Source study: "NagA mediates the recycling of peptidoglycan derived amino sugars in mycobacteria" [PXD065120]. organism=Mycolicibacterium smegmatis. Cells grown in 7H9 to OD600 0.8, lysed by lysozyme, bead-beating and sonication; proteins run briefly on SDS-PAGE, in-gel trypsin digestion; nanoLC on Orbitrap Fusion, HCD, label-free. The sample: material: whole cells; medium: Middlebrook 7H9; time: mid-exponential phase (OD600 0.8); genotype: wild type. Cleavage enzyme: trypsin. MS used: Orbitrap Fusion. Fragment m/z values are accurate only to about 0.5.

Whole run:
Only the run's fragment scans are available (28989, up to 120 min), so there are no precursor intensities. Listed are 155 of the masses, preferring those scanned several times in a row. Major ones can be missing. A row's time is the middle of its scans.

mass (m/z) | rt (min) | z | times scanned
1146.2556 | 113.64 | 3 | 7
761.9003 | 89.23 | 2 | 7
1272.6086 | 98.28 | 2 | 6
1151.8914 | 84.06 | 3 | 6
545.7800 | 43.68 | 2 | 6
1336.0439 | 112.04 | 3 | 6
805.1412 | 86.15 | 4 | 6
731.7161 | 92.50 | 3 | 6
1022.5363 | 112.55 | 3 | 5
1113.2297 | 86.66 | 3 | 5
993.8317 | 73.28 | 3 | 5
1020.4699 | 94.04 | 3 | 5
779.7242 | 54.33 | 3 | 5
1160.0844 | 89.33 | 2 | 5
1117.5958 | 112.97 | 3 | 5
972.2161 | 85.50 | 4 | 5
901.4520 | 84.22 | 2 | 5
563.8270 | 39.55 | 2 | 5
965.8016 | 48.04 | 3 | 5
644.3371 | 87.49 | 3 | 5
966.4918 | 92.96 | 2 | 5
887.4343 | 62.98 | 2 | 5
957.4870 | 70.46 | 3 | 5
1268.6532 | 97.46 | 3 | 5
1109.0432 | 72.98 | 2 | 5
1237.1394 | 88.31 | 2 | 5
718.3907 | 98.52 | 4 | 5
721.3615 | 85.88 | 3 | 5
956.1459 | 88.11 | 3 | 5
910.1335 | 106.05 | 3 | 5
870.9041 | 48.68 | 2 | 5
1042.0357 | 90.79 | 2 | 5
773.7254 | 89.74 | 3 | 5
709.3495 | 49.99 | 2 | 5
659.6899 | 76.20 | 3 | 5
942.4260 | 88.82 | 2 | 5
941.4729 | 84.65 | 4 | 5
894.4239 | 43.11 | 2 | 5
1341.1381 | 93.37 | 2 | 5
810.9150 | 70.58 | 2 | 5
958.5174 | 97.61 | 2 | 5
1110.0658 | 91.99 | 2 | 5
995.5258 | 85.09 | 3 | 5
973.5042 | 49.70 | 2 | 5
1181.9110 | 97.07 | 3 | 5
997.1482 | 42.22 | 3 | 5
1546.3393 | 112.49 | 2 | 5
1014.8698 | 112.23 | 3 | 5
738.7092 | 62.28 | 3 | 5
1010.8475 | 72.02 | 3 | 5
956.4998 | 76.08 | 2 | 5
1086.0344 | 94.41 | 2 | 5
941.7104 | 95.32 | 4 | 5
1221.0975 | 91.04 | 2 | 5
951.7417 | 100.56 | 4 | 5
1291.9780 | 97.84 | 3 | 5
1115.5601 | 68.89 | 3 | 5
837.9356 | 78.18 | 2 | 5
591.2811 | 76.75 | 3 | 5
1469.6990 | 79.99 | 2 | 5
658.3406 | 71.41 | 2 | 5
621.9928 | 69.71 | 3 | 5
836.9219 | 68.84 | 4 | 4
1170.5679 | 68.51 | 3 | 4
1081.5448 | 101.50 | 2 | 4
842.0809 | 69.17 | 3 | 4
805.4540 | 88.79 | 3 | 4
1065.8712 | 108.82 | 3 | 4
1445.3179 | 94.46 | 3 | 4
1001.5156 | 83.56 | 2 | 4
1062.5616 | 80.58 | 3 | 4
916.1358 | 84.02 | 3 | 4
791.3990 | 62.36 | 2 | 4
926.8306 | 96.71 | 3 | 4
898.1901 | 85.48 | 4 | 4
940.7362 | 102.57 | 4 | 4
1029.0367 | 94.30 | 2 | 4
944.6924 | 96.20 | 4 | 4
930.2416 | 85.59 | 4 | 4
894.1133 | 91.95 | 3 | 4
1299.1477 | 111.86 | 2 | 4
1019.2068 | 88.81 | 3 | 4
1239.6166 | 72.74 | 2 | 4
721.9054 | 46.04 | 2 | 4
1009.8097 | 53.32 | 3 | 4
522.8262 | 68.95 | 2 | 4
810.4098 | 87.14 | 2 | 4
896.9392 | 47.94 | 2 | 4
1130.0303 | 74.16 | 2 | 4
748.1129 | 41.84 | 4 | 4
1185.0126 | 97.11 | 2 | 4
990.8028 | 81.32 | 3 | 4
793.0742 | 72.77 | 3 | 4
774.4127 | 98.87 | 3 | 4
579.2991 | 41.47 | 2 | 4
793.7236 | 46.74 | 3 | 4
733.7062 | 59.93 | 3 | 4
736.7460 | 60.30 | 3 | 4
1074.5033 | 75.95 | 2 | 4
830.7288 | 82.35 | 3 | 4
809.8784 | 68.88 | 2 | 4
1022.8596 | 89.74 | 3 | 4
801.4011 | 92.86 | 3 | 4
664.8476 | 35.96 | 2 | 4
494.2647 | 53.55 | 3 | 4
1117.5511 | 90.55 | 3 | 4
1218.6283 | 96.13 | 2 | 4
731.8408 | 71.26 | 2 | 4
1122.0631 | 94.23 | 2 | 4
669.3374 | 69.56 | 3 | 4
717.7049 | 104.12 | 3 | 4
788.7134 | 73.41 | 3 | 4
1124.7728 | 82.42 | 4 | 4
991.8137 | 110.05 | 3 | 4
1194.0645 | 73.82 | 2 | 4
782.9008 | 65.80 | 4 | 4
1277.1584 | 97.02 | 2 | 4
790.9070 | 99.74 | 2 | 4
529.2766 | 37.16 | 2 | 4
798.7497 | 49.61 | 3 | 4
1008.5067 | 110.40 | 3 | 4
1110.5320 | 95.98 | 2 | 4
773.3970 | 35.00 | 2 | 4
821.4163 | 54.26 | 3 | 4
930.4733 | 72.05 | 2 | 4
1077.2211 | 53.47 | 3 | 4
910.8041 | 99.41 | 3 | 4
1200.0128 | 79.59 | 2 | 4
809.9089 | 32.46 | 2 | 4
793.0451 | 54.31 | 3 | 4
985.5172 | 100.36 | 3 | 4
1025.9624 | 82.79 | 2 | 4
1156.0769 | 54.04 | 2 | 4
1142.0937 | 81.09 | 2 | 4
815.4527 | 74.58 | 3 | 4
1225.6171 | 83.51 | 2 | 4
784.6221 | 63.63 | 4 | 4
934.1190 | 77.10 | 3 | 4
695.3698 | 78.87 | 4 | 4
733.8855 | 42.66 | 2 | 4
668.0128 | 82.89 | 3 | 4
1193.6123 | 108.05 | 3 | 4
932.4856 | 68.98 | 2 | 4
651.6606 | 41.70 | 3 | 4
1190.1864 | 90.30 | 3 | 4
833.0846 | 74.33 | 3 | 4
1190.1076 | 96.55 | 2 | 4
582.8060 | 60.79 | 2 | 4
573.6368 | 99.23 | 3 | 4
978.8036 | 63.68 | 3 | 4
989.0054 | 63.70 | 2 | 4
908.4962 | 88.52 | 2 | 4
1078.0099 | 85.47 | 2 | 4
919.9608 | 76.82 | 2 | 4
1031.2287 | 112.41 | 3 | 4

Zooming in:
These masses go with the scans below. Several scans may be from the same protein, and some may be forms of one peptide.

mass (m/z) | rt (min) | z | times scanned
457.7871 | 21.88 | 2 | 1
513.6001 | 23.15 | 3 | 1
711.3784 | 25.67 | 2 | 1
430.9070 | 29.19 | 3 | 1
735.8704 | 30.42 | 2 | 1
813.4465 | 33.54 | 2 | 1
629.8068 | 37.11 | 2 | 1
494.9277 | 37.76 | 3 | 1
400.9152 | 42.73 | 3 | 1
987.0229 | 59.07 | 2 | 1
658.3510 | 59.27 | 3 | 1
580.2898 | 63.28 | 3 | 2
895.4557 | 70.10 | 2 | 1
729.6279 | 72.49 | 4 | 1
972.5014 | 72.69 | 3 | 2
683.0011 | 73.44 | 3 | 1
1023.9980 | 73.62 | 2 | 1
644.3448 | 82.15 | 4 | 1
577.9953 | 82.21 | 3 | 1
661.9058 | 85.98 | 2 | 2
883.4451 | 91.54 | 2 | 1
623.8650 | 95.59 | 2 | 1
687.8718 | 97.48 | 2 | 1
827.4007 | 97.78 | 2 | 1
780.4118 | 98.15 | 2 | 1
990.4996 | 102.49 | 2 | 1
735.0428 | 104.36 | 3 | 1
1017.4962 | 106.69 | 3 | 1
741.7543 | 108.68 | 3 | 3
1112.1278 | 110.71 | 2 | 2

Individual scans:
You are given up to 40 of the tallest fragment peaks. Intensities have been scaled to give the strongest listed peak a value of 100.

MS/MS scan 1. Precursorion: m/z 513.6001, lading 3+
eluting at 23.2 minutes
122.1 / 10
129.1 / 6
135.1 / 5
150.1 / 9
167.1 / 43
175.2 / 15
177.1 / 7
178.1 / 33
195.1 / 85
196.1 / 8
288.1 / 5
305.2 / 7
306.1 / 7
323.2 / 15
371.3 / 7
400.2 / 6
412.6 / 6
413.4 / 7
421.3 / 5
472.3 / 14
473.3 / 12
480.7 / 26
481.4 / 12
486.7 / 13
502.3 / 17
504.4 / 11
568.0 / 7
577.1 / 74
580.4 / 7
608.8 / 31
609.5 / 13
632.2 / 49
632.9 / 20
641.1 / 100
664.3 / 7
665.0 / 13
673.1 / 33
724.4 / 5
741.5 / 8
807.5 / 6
Suggested sequence: GHQGAAEM(ox)LRPISR
Confidence in the match: highly likely
Also possible: none
Source protein: Acyl-CoA dehydrogenase (fadE23, I7G5N6)
Matched peaks: a2 167.1, y1 175.2, b2-18 177.1, b2 195.1, b3-18 305.2, b3-17 306.1, b3 323.2, y6^2 371.3, y4 472.3, y10^2 580.4, y11^2 608.8, y12^2 673.1, y6-17 724.4

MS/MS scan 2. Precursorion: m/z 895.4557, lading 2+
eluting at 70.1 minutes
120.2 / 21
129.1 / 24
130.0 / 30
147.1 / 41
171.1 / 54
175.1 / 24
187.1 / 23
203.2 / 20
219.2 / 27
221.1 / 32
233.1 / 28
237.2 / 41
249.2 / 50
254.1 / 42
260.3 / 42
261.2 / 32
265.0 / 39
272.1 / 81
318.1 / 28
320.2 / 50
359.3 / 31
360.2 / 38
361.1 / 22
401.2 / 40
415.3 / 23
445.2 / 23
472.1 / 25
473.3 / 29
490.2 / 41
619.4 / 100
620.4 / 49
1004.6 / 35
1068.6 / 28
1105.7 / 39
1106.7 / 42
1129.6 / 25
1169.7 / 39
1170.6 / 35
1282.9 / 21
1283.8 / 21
Suggested sequence: TSTFALTNSTM(ox)PYVLK
Confidence in the match: highly likely
Also possible: none
Source protein: Alanine dehydrogenase (ald, A0QVQ8)
Matched peaks: immonium F 120.2, y1-18 129.1, y1-17 130.0, y1 147.1, b2-18 171.1, y2 260.3, b3-18 272.1, y3 359.3, b5-18 490.2, y5 619.4, y5 iso1 620.4, y9 1068.6, y10 1169.7, y10 iso1 1170.6, y11 1282.9

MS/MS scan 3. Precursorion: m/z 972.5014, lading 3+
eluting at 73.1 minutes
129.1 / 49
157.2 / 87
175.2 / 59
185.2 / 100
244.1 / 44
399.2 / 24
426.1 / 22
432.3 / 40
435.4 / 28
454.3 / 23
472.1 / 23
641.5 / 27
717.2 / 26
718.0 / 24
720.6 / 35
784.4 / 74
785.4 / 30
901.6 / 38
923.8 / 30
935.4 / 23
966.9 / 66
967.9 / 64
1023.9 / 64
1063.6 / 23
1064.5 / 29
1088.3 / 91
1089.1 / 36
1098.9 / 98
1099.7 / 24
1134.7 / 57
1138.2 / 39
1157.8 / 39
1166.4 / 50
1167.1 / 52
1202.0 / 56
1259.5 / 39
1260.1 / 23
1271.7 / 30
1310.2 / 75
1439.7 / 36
Suggested sequence: AILTDAGVEISYDKPAHAQSAAAAEFLR
Confidence in the match: almost certain
Also possible: none
Source protein: Acyl-CoA dehydrogenase (fadE23, I7G5N6)
Matched peaks: a2 or y1-18 157.2, y1 175.2, b2 185.2, b4 399.2, y3 435.4, y14^2 720.6, y15^2 784.4, y17^2 923.8, y9 935.4, y19^2 1023.9, y10 1063.6, y20^2 1088.3, y11 1134.7, y22^2 1166.4, y23^2 1202.0, y24^2 1259.5, y12 1271.7, y14 1439.7

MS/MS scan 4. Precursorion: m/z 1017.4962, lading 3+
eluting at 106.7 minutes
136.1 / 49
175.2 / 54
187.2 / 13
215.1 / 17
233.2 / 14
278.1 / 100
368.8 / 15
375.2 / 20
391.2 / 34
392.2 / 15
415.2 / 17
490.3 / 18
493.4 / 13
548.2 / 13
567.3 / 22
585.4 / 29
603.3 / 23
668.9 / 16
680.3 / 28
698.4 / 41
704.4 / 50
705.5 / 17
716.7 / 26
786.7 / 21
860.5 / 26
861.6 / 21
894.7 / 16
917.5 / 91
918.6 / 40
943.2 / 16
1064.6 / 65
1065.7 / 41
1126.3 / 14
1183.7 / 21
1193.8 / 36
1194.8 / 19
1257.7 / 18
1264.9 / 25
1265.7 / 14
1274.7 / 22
Suggested sequence: YNLFFDDRTLDGDLTAEFGGVTLTVDR
Confidence in the match: almost certain
Also possible: none
Source protein: HesB/YadR/YfhF family protein (MSMEG_4272, A0R061)
Matched peaks: immonium Y 136.1, y1 175.2, b2 278.1, b3 391.2, y4 490.3, y5-18 585.4, y5 603.3, y6 704.4, y6 iso1 705.5, b13^2 786.7, y8 860.5, y9 917.5, y9 iso1 918.6, y10 1064.6, y10 iso1 1065.7, y21^2 1126.3, y22^2 1183.7, y11 1193.8, y11 iso1 1194.8, y12 1264.9, y12 iso1 1265.7

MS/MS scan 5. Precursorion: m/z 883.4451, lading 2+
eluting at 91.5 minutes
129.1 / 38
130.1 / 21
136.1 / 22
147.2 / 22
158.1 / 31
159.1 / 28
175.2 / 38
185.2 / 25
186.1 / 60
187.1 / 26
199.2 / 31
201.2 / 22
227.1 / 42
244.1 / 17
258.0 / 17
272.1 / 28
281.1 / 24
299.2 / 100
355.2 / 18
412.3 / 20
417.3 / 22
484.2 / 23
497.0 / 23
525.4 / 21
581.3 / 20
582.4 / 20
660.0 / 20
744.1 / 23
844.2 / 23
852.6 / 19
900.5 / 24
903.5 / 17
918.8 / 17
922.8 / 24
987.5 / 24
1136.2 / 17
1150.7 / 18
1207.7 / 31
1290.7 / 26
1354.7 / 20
Suggested sequence: NALIM(ox)GYSGVYSSFLK
Confidence in the match: almost certain
Also possible: none
Source protein: 4-hydroxy-2-oxovalerate aldolase 2 (bphI-2, A0R4S6)
Matched peaks: y1-18 129.1, immonium Y 136.1, y1 147.2, a2 158.1, b2 186.1, b3-18 281.1, b3 299.2, b4 412.3, y5 581.3, y8 900.5, y9 987.5, y10 1150.7, y11 1207.7, y12 1354.7

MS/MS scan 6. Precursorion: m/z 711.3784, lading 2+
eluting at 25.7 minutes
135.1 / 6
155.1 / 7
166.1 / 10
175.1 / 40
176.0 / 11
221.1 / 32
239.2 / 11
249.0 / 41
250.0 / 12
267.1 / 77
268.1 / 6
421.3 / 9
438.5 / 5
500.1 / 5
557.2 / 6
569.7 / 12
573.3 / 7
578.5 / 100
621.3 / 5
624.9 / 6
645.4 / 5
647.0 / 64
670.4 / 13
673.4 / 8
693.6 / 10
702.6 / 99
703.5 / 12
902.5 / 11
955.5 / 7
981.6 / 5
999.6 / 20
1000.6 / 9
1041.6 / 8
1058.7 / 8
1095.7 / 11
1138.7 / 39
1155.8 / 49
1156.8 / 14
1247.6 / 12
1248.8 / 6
Suggested sequence: EHPGVTVERLER
Confidence in the match: almost certain
Also possible: none
Source protein: Acyl-CoA dehydrogenase (fadE23, I7G5N6)
Matched peaks: y1 175.1, a2 239.2, b2-18 249.0, b2 267.1, b4 421.3, y4 573.3, y10^2 578.5, b6 621.3, y11^2 647.0, precursor-18^2 702.6, y7 902.5, y9-17 1041.6, y9 1058.7, y10 1155.8, y10 iso1 1156.8, b11 1247.6, b11 iso1 1248.8

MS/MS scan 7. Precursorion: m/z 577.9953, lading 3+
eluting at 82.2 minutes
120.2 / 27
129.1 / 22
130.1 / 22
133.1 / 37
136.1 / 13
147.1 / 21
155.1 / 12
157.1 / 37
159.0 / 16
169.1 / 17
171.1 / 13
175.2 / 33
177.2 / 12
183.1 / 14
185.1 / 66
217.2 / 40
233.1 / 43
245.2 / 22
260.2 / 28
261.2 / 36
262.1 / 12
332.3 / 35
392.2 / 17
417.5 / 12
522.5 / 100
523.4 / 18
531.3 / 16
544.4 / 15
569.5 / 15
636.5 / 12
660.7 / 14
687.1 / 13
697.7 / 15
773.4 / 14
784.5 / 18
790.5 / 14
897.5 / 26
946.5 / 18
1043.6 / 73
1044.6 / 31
Suggested sequence: IAFLMLPGVGTKEDIK
Confidence in the match: highly likely
Also possible: none
Source protein: 4-hydroxy-2-oxovalerate aldolase 2 (bphI-2, A0R4S6)
Matched peaks: immonium F 120.2, y1-18 129.1, y1 147.1, a2 157.1, b2 185.1, y2 260.2, b3 332.3, y10^2 522.5, y7-17 773.4, b15-18^2 784.5, y7 790.5, y9 946.5, y10 1043.6, y10 iso1 1044.6

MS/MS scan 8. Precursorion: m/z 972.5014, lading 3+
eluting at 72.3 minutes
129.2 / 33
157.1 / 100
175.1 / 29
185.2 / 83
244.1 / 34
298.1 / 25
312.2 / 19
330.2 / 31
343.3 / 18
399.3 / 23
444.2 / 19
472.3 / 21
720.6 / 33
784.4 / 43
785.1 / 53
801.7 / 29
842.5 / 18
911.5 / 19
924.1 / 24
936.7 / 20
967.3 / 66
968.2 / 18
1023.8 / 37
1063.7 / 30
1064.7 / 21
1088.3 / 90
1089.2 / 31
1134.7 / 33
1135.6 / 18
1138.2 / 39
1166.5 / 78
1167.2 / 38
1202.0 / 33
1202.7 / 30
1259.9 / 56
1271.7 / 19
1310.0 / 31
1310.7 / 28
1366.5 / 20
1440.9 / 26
The same precursor as scan 3. Recurring here: that scan's y11, y12, y14^2, y15^2, y19^2, y20^2, y22^2 and y23^2.
Suggested sequence: AILTDAGVEISYDKPAHAQSAAAAEFLR
Confidence in the match: almost certain
Also possible: none
Source protein: Acyl-CoA dehydrogenase (fadE23, I7G5N6)
Matched peaks: a2 or y1-18 157.1, y1 175.1, b2 185.2, b3 298.1, b4 399.3, y14^2 720.6, y15^2 784.4, y23^3 801.7, y26^3 911.5, y18^2 967.3, y19^2 1023.8, y10 1063.7, y10 iso1 1064.7, y20^2 1088.3, y11 1134.7, y11 iso1 1135.6, y22^2 1166.5, y23^2 1202.0, y12 1271.7, y25^2 1310.0, y26^2 1366.5

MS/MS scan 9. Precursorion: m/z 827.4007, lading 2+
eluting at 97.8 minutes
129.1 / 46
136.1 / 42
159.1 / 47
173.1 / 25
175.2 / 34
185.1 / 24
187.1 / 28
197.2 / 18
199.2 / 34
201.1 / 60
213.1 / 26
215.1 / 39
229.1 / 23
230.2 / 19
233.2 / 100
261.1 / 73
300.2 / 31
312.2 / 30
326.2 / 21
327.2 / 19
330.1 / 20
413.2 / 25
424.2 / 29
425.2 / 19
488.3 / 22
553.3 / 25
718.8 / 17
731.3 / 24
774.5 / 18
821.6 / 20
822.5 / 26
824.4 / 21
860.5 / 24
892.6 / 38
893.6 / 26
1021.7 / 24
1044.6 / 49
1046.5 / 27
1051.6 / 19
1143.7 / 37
Suggested sequence: MEADWEAGYLLTVR
Confidence in the match: highly likely
Also possible: none
Source protein: Acyl-CoA dehydrogenase (fadE23, I7G5N6)
Matched peaks: immonium Y 136.1, immonium W 159.1, y1 175.2, a2 233.2, b2 261.1, y4 488.3, y7 821.6, y8 892.6, y8 iso1 893.6, y9 1021.7

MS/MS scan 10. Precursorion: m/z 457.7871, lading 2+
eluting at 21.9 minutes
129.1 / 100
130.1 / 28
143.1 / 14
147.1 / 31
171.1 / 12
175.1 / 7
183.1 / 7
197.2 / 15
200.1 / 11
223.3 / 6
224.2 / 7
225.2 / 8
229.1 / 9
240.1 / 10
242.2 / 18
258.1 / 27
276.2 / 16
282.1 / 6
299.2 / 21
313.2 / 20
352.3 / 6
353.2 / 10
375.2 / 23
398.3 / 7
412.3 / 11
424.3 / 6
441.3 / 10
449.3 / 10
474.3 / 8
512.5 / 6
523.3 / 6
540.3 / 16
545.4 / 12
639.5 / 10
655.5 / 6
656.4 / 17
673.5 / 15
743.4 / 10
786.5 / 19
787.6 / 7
Suggested sequence: KLQAVVEK
Confidence in the match: almost certain
Also possible: none
Source protein: Acyl-CoA dehydrogenase (fadE23, I7G5N6)
Matched peaks: y1-18 129.1, y1 147.1, b2-18 224.2, b2-17 225.2, b2 242.2, y2-18 258.1, y2 276.2, b3-18 352.3, b3-17 353.2, y3 375.2, b4-17 424.3, b4 441.3, y4 474.3, a5 512.5, b5-17 523.3, b5 540.3, y5 545.4, b6 639.5, y6-18 655.5, y6-17 656.4, y6 673.5, y7 786.5, y7 iso1 787.6

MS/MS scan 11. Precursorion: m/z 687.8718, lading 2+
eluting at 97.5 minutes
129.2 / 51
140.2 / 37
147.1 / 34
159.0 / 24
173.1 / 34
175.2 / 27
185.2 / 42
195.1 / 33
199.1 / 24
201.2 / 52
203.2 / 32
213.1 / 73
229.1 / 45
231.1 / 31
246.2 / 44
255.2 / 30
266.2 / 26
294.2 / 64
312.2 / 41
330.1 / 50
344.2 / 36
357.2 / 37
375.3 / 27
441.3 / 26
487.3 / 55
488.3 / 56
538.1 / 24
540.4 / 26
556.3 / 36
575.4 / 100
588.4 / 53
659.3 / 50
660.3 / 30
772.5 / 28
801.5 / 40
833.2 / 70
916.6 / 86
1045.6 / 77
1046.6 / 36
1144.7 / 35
Suggested sequence: ETVEDLLSLEVK
Confidence in the match: almost certain
Also possible: none
Source protein: Diaminopimelate decarboxylase (lysA, Q9X5M1)
Matched peaks: y1-18 129.2, y1 147.1, a2 203.2, b2-18 213.1, b2 231.1, y2 246.2, b3-18 312.2, b3 330.1, y3 375.3, b4-18 441.3, y4 488.3, b5-18 556.3, y5 575.4, y7 801.5, y8 916.6, y9 1045.6, y9 iso1 1046.6, y10 1144.7

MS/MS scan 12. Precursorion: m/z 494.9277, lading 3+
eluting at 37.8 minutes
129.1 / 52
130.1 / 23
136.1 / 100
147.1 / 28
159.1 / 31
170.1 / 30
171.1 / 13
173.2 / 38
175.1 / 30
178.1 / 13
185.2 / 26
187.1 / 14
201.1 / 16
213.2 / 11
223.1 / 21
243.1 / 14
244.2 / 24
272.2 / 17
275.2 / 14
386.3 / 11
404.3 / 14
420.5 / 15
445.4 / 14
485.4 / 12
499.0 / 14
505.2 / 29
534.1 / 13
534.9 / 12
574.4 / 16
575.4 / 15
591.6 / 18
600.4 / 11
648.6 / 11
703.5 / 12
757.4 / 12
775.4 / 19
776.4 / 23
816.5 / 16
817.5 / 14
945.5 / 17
Suggested sequence: YSSSLELEEAVKK
Confidence in the match: almost certain
Also possible: none
Source protein: Alanine dehydrogenase (ald, A0QVQ8)
Matched peaks: y1-18 129.1, immonium Y 136.1, y1 147.1, a2 223.1, y2 275.2, y4 445.4, y5 574.4, y6 703.5, y7 816.5, y8 945.5

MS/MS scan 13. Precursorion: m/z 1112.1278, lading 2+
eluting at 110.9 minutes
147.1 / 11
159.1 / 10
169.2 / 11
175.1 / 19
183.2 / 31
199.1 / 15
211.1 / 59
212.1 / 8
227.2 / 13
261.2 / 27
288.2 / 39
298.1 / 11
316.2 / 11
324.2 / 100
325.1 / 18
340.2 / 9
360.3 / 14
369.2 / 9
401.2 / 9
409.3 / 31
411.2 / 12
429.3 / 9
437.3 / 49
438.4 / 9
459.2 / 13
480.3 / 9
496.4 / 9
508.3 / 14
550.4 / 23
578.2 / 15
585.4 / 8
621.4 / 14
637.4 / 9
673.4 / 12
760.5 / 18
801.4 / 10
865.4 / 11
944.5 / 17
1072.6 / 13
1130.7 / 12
Suggested sequence: PLLIIAEDVEGEALSTLVVNK
Confidence in the match: highly likely
Also possible: none
Source protein: Chaperonin GroEL 2 (groEL2, A0QQU5)
Matched peaks: y1 147.1, a2 183.2, b2 211.1, y2 261.2, b3 324.2, y3 360.3, a4 409.3, b4 437.3, b4 iso1 438.4, y4 459.2, b5 550.4, b6 621.4, y6 673.4, y7 760.5, b8 865.4, y9 944.5, y11 1130.7

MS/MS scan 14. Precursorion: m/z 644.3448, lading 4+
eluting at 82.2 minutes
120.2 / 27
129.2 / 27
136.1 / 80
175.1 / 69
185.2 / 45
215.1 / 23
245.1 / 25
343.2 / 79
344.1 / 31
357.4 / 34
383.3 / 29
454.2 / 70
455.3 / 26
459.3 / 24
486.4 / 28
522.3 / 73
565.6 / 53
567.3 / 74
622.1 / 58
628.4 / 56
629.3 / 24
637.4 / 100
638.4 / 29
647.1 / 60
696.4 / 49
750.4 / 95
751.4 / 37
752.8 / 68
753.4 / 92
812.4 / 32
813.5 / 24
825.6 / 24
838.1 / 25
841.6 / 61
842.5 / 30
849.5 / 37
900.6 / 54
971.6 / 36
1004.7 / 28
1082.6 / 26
Suggested sequence: LVGLHSHIGSQIFDVAGFEIAAHR
Confidence in the match: highly likely
Also possible: none
Source protein: Diaminopimelate decarboxylase (lysA, Q9X5M1)
Matched peaks: immonium F 120.2, y1 175.1, a2 185.2, y3 or b4 383.3, y4 454.2, y4 iso1 455.3, y9^2 486.4, b11^2 565.6, y5 567.3, b12^2 622.1, y6 696.4, b14^2 752.8, b16^2 838.1, y8 900.6, y9 971.6, b19^2 1004.7

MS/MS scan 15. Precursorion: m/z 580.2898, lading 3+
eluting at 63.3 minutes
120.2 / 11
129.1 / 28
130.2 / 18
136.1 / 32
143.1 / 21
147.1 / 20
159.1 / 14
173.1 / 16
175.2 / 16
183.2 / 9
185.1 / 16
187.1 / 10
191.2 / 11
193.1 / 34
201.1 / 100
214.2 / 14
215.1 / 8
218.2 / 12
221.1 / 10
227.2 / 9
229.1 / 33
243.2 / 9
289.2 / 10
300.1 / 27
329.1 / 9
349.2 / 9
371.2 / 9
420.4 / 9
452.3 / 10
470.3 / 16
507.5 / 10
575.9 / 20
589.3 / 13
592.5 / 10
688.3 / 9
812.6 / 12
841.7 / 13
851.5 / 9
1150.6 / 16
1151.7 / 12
Suggested sequence: DIAAAFGGGQYVHYAAK
Confidence in the match: almost certain
Also possible: none
Source protein: Diaminopimelate decarboxylase (lysA, Q9X5M1)
Matched peaks: immonium F 120.2, y1-18 129.1, immonium Y 136.1, y1 147.1, a2 201.1, y2 218.2, b2 229.1, y3 289.2, b3 300.1, b4 371.2, y4 452.3, y11^2 or b12^2 575.9, y5 or b6 589.3, y6 688.3, y16^2 812.6, y7 851.5, y11 or b12 1150.6

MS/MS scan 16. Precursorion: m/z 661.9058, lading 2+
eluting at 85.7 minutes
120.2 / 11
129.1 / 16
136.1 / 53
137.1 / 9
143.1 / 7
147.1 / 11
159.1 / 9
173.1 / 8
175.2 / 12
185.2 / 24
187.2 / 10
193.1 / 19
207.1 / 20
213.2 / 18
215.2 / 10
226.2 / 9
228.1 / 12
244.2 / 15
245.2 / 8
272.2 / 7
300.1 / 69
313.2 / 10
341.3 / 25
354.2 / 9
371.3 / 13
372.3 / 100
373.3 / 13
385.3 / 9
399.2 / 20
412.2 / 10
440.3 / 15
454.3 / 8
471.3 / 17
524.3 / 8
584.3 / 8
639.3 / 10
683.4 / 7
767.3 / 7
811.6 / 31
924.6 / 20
Suggested sequence: ADLVIGAVLVPGAK
Confidence in the match: almost certain
Also possible: none
Source protein: Alanine dehydrogenase (ald, A0QVQ8)
Matched peaks: y1-18 129.1, y1 147.1, a2 159.1, b2 187.2, a3 272.2, b3 300.1, y4-18 354.2, a4 371.3, y4 372.3, y4 iso1 373.3, b4 399.2, y5-17 454.3, y5 471.3, y6 584.3, y7 683.4, y9 811.6, y10 924.6

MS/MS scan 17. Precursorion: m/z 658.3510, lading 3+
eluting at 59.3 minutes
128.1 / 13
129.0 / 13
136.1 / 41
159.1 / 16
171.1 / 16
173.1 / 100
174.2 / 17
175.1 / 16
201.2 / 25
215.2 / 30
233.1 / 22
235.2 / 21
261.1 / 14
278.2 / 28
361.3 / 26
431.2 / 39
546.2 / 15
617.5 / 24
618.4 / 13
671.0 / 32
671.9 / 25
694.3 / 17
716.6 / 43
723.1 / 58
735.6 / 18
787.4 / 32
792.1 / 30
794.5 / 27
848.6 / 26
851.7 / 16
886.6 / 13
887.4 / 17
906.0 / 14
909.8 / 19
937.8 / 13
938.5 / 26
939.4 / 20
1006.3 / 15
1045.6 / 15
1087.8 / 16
Suggested sequence: YNLLC(cam)RPAVVAVADGQAR
Confidence in the match: almost certain
Also possible: none
Source protein: Diaminopimelate decarboxylase (lysA, Q9X5M1)
Matched peaks: immonium Y 136.1, b2-17 261.1, b2 278.2, y4 431.2, y5 546.2, y6 617.5, y7 716.6, y14^2 735.6, y8 787.4, y16^2 848.6, y9 886.6, y17^2 906.0, b9 1087.8

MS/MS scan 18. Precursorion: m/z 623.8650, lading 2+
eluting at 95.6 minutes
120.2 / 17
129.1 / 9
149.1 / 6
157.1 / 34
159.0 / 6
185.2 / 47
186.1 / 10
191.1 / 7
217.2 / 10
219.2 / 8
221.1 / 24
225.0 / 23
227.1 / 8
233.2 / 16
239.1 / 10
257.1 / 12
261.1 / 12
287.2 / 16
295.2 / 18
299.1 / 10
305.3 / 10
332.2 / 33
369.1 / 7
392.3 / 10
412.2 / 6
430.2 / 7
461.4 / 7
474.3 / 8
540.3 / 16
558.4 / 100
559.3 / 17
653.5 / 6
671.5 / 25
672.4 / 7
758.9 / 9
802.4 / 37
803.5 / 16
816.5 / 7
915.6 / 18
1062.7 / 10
Relative to scan 7, this peptide measures about 485.25 Da lighter. Shared peaks include scan 7's b2 and b3. Moved by the same mass: that scan's y7 to 305.3 (y3 here), y9 to 461.4 (y5 here), y10 to 558.4 (y6 here).
Suggested sequence: IAFLMLPGVGTK
Confidence in the match: almost certain
Also possible: none
Source protein: 4-hydroxy-2-oxovalerate aldolase 2 (bphI-2, A0R4S6)
Matched peaks: immonium F 120.2, y1-18 129.1, a2 157.1, b2 185.2, y3-18 287.2, y3 305.3, b3 332.2, y5 461.4, y6-18 540.3, y6 558.4, y6 iso1 559.3, y7-18 653.5, y7 671.5, y8 802.4, y8 iso1 803.5, y9 915.6, y10 1062.7

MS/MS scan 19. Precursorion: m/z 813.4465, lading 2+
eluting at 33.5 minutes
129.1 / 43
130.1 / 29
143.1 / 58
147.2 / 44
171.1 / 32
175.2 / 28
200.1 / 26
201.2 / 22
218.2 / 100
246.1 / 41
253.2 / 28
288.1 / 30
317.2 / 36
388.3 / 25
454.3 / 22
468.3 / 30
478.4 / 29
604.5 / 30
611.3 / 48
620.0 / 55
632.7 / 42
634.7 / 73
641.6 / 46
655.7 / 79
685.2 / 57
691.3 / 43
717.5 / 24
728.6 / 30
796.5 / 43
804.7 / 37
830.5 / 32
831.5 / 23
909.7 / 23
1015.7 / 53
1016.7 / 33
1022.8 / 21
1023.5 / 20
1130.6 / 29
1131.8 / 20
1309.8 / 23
Suggested sequence: GLSTHDGKLLSEAVAK
Confidence in the match: almost certain
Also possible: none
Source protein: Alanine dehydrogenase (ald, A0QVQ8)
Matched peaks: y1-18 129.1, a2 143.1, y1 147.2, b2 171.1, y2-18 200.1, y2 218.2, y3 317.2, y4 388.3, a5 468.3, b5-18 478.4, y6 604.5, b6 611.3, b12^2 620.0, y12^2 634.7, y13^2 685.2, y7 717.5, y14^2 728.6, b8 796.5, precursor-18^2 804.7, y8 830.5, b9 909.7, y10 1015.7, y10 iso1 1016.7, b10 1022.8, y11 1130.6, b13 1309.8

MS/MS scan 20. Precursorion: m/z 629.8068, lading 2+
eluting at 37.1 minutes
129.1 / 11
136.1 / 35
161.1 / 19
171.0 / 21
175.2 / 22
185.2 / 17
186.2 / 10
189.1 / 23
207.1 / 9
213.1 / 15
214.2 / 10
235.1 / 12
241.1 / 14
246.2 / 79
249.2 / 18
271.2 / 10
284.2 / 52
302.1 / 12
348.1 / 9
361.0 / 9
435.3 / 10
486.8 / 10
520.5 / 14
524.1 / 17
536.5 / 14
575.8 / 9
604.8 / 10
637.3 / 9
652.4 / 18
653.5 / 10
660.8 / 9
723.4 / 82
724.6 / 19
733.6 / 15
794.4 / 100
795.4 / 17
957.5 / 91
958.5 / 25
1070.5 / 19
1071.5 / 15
Suggested sequence: TSLYAAQYDAR
Confidence in the match: almost certain
Also possible: none
Source protein: Diaminopimelate decarboxylase (lysA, Q9X5M1)
Matched peaks: immonium Y 136.1, a2 161.1, b2-18 171.0, y1 175.2, b2 189.1, y2 246.2, b3-18 284.2, b3 302.1, y5 652.4, y5 iso1 653.5, y6 723.4, y6 iso1 724.6, y7 794.4, y7 iso1 795.4, y8 957.5, y8 iso1 958.5, y9 1070.5, y9 iso1 1071.5

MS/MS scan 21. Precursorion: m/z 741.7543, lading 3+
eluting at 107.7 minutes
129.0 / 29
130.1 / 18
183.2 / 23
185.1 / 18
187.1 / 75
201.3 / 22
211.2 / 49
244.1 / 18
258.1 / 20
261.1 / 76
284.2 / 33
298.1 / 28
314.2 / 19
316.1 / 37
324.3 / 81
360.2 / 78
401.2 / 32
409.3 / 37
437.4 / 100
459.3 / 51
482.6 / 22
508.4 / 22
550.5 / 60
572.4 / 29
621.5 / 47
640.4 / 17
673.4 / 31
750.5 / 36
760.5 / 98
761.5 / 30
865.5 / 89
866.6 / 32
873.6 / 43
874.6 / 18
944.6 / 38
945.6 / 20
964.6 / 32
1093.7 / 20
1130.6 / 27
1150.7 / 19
The same neutral mass as scan 13, in a different charge state, but 3 min earlier. The peaks in common include that scan's b8, y2, y3, y4, y6, y7, y9 and y11.
Suggested sequence: PLLIIAEDVEGEALSTLVVNK
Confidence in the match: highly likely
Also possible: none
Source protein: Chaperonin GroEL 2 (groEL2, A0QQU5)
Matched peaks: a2 183.2, b2 211.2, y2-17 244.1, y2 261.1, b3 324.3, y3 360.2, b4 437.4, y4 459.3, b5 550.5, y5 572.4, b6 621.5, b12^2 640.4, y6 673.4, b7 750.5, y7 760.5, y7 iso1 761.5, b8 865.5, b8 iso1 866.6, y8 873.6, y8 iso1 874.6, y9 944.6, y9 iso1 945.6, b9 964.6, b10 1093.7, y11 1130.6, b11 1150.7

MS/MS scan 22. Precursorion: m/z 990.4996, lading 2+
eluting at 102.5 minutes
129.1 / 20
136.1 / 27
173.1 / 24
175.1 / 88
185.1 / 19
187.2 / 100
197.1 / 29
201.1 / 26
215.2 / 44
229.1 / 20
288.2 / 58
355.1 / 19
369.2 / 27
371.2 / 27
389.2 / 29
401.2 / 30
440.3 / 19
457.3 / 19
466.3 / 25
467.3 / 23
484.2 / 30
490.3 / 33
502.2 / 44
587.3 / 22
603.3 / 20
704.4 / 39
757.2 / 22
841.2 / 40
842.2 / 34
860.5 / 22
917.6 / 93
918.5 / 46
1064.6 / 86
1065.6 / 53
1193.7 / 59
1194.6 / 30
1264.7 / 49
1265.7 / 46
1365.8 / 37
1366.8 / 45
Relative to scan 4, the neutral mass is about 1070.48 Da lighter. The peaks in common include scan 4's y4, y5, y6, y8, y9, y10, y11 and y12.
Suggested sequence: TLDGDLTAEFGGVTLTVDR
Confidence in the match: almost certain
Also possible: none
Source protein: HesB/YadR/YfhF family protein (MSMEG_4272, A0R061)
Matched peaks: y1 175.1, a2 187.2, b2-18 197.1, b2 215.2, b4-18 369.2, y3-18 371.2, y3 389.2, b5-18 484.2, y4 490.3, b5 502.2, a6 587.3, y5 603.3, y6 704.4, y8 860.5, y9 917.6, y9 iso1 918.5, y10 1064.6, y10 iso1 1065.6, y11 1193.7, y11 iso1 1194.6, y12 1264.7, y12 iso1 1265.7, y13 1365.8

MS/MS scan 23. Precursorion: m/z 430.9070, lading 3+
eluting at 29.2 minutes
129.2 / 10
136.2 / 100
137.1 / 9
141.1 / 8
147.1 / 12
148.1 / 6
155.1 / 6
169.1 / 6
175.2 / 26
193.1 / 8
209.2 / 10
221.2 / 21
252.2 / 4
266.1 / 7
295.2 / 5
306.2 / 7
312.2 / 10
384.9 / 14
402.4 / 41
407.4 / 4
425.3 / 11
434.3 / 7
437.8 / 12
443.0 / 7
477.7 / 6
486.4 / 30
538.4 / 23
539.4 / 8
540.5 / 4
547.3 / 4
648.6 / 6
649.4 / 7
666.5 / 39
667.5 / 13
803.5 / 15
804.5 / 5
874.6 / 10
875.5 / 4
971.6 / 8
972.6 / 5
Suggested sequence: YGVPAHQLLHR
Confidence in the match: almost certain
Also possible: none
Source protein: 4-hydroxy-2-oxovalerate aldolase 2 (bphI-2, A0R4S6)
Matched peaks: immonium Y 136.2, y1 175.2, a2 193.1, b4^2 209.2, b2 221.2, y2-17 295.2, y2 312.2, y6^2 402.4, y3-18 407.4, y3 425.3, y7^2 437.8, y8^2 486.4, y4 538.4, y4 iso1 539.4, y5-17 649.4, y5 666.5, y5 iso1 667.5, y6 803.5, y6 iso1 804.5, y7 874.6, y7 iso1 875.5, y8 971.6, y8 iso1 972.6

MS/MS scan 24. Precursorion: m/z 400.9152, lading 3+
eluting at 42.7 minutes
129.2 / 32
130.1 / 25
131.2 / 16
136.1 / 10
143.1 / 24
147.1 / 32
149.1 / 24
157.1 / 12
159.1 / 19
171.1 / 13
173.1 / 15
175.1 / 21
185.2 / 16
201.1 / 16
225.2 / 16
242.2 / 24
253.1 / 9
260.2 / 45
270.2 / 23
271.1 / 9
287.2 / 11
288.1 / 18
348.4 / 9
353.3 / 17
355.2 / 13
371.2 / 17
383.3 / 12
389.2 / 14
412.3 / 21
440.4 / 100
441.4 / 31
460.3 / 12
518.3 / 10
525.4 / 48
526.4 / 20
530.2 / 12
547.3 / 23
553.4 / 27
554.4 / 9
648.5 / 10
Suggested sequence: RLLGLTSAELK
Confidence in the match: almost certain
Also possible: none
Source protein: Acyl-CoA dehydrogenase (fadE23, I7G5N6)
Matched peaks: a1 or y1-18 129.2, y1 147.1, a2 or y2-18 242.2, y2 260.2, b2 270.2, b7^2 or y3-18 371.2, b3 383.3, y3 389.2, a4 412.3, b4 440.4, b4 iso1 441.4, y4 460.3, y5 547.3, b5 553.4, b5 iso1 554.4, y6 648.5

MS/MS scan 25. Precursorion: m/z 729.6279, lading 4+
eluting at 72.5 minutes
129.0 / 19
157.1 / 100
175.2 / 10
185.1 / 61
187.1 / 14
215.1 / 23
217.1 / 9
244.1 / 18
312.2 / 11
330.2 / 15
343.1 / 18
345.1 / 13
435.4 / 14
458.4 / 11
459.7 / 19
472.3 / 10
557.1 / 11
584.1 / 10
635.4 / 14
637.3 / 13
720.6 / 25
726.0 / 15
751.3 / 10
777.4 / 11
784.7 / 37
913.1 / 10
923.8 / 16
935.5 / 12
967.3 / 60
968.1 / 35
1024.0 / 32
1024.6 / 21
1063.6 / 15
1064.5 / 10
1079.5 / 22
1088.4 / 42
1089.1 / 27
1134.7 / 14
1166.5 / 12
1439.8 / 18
Same neutral mass as scan 3, at another charge. Recurring here: scan 3's y11, y14, y14^2, y15^2, y17^2, y19^2, y20^2 and y22^2.
Suggested sequence: AILTDAGVEISYDKPAHAQSAAAAEFLR
Confidence in the match: almost certain
Also possible: none
Source protein: Acyl-CoA dehydrogenase (fadE23, I7G5N6)
Matched peaks: a2 or y1-18 157.1, y1 175.2, b2 185.1, y3 435.4, y5 635.4, y14^2 720.6, y7 777.4, y15^2 784.7, y17^2 923.8, y9 935.5, y18^2 967.3, y19^2 1024.0, y10 1063.6, y10 iso1 1064.5, y20^2 1088.4, y11 1134.7, y22^2 1166.5, y14 1439.8

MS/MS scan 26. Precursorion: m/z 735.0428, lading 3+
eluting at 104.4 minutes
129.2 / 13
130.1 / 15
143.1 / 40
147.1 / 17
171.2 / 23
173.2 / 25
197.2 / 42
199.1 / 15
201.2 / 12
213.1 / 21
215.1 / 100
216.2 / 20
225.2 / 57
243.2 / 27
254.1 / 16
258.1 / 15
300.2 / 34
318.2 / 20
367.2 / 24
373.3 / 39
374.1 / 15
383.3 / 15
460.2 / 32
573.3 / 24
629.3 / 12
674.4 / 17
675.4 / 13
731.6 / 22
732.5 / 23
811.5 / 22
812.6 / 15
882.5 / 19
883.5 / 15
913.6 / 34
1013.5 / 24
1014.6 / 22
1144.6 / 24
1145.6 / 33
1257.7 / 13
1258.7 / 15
Suggested sequence: ELGLETVGFLMMAHTISPEK
Confidence in the match: almost certain
Also possible: none
Source protein: 4-hydroxy-2-oxovalerate aldolase 2 (bphI-2, A0R4S6)
Matched peaks: y1-18 129.2, y1-17 130.1, y1 147.1, a2 215.1, b2-18 225.2, b2 243.2, y2-18 258.1, b3 300.2, y3 373.3, y4 460.2, y11^2 629.3, y6 674.4, y13^2 731.6, y7 811.5, y8 882.5, y9 1013.5, y10 1144.6, y11 1257.7

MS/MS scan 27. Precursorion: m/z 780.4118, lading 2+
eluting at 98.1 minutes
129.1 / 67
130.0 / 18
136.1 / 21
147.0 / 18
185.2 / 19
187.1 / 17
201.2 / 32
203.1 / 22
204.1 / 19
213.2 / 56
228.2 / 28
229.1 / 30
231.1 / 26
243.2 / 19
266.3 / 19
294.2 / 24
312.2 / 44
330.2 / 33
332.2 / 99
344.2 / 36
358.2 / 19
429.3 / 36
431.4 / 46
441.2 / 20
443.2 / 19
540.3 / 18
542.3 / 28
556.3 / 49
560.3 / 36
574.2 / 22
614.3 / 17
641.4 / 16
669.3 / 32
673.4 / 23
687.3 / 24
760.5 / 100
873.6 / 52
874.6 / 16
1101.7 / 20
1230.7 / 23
Against scan 11, this peptide measures about 185.08 Da heavier. The peaks in common include that scan's b2 and b3. Shifted by that mass: scan 11's y1 to 332.2 (y3 here), y2 to 431.4 (y4 here), y3 to 560.3 (y5 here), y4 to 673.4 (y6 here), y5 to 760.5 (y7 here).
Suggested sequence: ETVEDLLSLEVKGQ
Confidence in the match: almost certain
Also possible: none
Source protein: Diaminopimelate decarboxylase (lysA, Q9X5M1)
Matched peaks: y1-18 129.1, y1 147.0, y2-17 187.1, a2 203.1, y2 204.1, b2-18 213.2, b2 231.1, b3-18 312.2, b3 330.2, y3 332.2, y4 431.4, b4-18 441.2, y5-18 or y10-18^2 542.3, b5-18 556.3, y5 560.3, b5 574.2, b6-18 669.3, y6 673.4, b6 687.3, y7 760.5, y8 873.6, y8 iso1 874.6, y10 1101.7, y11 1230.7

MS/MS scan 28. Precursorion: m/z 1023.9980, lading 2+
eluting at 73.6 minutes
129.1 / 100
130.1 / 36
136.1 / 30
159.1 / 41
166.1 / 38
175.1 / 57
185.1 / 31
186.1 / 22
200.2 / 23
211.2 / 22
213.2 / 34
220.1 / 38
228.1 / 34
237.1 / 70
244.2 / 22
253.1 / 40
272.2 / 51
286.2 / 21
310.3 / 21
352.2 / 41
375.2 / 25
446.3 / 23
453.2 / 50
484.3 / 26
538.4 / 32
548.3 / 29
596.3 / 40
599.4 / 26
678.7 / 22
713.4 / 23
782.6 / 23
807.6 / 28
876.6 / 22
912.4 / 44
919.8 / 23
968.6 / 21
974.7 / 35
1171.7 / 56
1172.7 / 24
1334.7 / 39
Suggested sequence: VHDTIFYC(cam)VANMPGAVPR
Confidence in the match: almost certain
Also possible: none
Source protein: Alanine dehydrogenase (ald, A0QVQ8)
Matched peaks: immonium Y 136.1, y1 175.1, b2 237.1, y2 272.2, b3 352.2, b4 453.2, b5-18 548.3, y6 596.3, b6 713.4, b7 876.6, y9 912.4, y17^2 974.7, y11 1171.7, y11 iso1 1172.7, y12 1334.7

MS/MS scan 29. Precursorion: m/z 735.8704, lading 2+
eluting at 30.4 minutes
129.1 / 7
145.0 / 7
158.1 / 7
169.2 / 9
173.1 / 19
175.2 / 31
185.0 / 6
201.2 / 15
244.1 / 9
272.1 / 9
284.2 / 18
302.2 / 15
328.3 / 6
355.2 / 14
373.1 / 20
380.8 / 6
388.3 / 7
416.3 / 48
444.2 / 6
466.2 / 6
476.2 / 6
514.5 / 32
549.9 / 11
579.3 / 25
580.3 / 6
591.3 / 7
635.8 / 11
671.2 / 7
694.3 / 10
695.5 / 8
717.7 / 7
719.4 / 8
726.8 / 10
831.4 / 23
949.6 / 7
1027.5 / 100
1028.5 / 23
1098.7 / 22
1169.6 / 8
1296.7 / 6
Suggested sequence: AETAAPVHDAGYLR
Confidence in the match: almost certain
Also possible: none
Source protein: DUF1802 family protein (MSMEG_2643, A0QVP2)
Matched peaks: y1-17 158.1, a2 173.1, y1 175.2, b2 201.2, b3-18 284.2, b3 302.2, b4-18 355.2, b4 373.1, y7^2 or a5 416.3, b5 444.2, y9^2 514.5, y10^2 549.9, y5 579.3, y5 iso1 580.3, y12^2 635.8, y6 694.3, precursor-18^2 726.8, y7 831.4, y9 1027.5, y9 iso1 1028.5, y10 1098.7, y11 1169.6, b13 1296.7

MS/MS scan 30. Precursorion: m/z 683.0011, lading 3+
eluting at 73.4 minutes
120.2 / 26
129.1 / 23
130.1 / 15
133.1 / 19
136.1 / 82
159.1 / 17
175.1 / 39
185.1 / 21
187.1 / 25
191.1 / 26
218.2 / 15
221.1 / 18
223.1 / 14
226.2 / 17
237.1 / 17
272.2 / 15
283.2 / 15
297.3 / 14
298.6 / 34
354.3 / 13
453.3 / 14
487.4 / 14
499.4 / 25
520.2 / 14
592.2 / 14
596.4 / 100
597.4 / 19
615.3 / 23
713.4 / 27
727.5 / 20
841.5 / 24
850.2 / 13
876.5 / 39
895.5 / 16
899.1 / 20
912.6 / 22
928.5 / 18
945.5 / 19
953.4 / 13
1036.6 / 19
The same neutral mass as scan 28, at another charge and at about the same time. Recurring here: scan 28's b4, b6, b7, y1, y2, y6 and y9.
Suggested sequence: VHDTIFYC(cam)VANMPGAVPR
Confidence in the match: almost certain
Also possible: none
Source protein: Alanine dehydrogenase (ald, A0QVQ8)
Matched peaks: immonium F 120.2, immonium Y 136.1, y1 175.1, y2 272.2, y6^2 298.6, y3-17 354.3, b4 453.3, y5 499.4, y6 596.4, y6 iso1 597.4, b6 713.4, y7 727.5, y8 841.5, b7 876.5, y9-17 895.5, y9 912.6, b8 1036.6

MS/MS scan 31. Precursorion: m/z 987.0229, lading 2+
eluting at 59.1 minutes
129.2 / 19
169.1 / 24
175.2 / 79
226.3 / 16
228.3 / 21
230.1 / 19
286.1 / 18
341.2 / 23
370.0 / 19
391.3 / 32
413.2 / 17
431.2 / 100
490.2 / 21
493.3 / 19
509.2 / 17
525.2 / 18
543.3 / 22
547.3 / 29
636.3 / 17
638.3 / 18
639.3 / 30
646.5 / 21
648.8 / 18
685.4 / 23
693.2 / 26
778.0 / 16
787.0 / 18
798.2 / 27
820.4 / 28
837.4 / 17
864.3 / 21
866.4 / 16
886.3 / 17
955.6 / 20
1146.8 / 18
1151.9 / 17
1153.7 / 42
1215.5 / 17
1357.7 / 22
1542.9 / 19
Suggested sequence: YNLLC(cam)RPAVVAVADGQAR
Confidence in the match: highly likely
Also possible: none
Source protein: Diaminopimelate decarboxylase (lysA, Q9X5M1)
Matched peaks: y1 175.2, b3 391.3, y4-18 413.2, y4 431.2, y10^2 493.3, a5 636.3, y13-18^2 or b5-18 646.5, b6 820.4, y12 1153.7, b14 1542.9

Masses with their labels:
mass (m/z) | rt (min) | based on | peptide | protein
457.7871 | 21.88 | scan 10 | KLQAVVEK | fadE23
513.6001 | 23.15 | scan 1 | GHQGAAEM(ox)LRPISR | fadE23
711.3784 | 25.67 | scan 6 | EHPGVTVERLER | fadE23
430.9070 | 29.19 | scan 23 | YGVPAHQLLHR | bphI-2
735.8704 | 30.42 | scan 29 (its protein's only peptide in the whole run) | AETAAPVHDAGYLR | DUF1802 family protein (A0QVP2) (rests on one peptide)
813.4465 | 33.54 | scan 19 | GLSTHDGKLLSEAVAK | ald
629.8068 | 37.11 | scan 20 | TSLYAAQYDAR | lysA
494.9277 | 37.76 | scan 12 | YSSSLELEEAVKK | ald
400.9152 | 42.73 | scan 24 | RLLGLTSAELK | fadE23
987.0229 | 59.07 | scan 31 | YNLLC(cam)RPAVVAVADGQAR | lysA
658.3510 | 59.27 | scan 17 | YNLLC(cam)RPAVVAVADGQAR | lysA
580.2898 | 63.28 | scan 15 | DIAAAFGGGQYVHYAAK | lysA
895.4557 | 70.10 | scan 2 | TSTFALTNSTM(ox)PYVLK | ald
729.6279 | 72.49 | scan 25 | AILTDAGVEISYDKPAHAQSAAAAEFLR | fadE23
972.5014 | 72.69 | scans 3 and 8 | AILTDAGVEISYDKPAHAQSAAAAEFLR | fadE23
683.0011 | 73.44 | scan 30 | VHDTIFYC(cam)VANMPGAVPR | ald
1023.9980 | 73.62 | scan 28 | VHDTIFYC(cam)VANMPGAVPR | ald
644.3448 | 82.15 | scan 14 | LVGLHSHIGSQIFDVAGFEIAAHR | lysA
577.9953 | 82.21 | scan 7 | IAFLMLPGVGTKEDIK | bphI-2
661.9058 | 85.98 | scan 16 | ADLVIGAVLVPGAK | ald
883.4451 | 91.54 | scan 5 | NALIM(ox)GYSGVYSSFLK | bphI-2
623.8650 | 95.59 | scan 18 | IAFLMLPGVGTK | bphI-2
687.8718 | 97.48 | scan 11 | ETVEDLLSLEVK | lysA
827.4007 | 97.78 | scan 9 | MEADWEAGYLLTVR | fadE23
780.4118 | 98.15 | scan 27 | ETVEDLLSLEVKGQ | lysA
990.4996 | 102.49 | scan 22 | TLDGDLTAEFGGVTLTVDR | HesB/YadR/YfhF family protein (A0R061)
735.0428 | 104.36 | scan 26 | ELGLETVGFLMMAHTISPEK | bphI-2
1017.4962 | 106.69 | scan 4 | YNLFFDDRTLDGDLTAEFGGVTLTVDR | HesB/YadR/YfhF family protein (A0R061)
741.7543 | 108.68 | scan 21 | PLLIIAEDVEGEALSTLVVNK | groEL2
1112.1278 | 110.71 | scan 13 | PLLIIAEDVEGEALSTLVVNK | groEL2

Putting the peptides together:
- Scans 1, 3, 6, 8, 9, 10, 24 and 25: 6 peptides of Acyl-CoA dehydrogenase (fadE23, I7G5N6). These scans cover residues 10-31, 202-213, 280-321 and 396-406 of its 406 residues.
- Scans 2, 12, 16, 19, 28 and 30: 5 peptides of Alanine dehydrogenase (ald, A0QVQ8). These scans cover residues 219-245, 290-323 and 342-357 of its 371 residues.
- Scans 4 and 22: 2 peptides of HesB/YadR/YfhF family protein (MSMEG_4272, A0R061). These scans cover residues 52-78 of its 118 residues.
- Scans 5, 7, 18, 23 and 26: 5 peptides of 4-hydroxy-2-oxovalerate aldolase 2 (bphI-2, A0R4S6). These scans cover residues 88-103, 134-153, 284-299 and 308-318 of its 349 residues.
- Scans 11, 14, 15, 17, 20, 27 and 31: 6 peptides of Diaminopimelate decarboxylase (lysA, Q9X5M1). These scans cover residues 81-97, 232-255, 370-380, 438-455 and 461-474 of its 474 residues.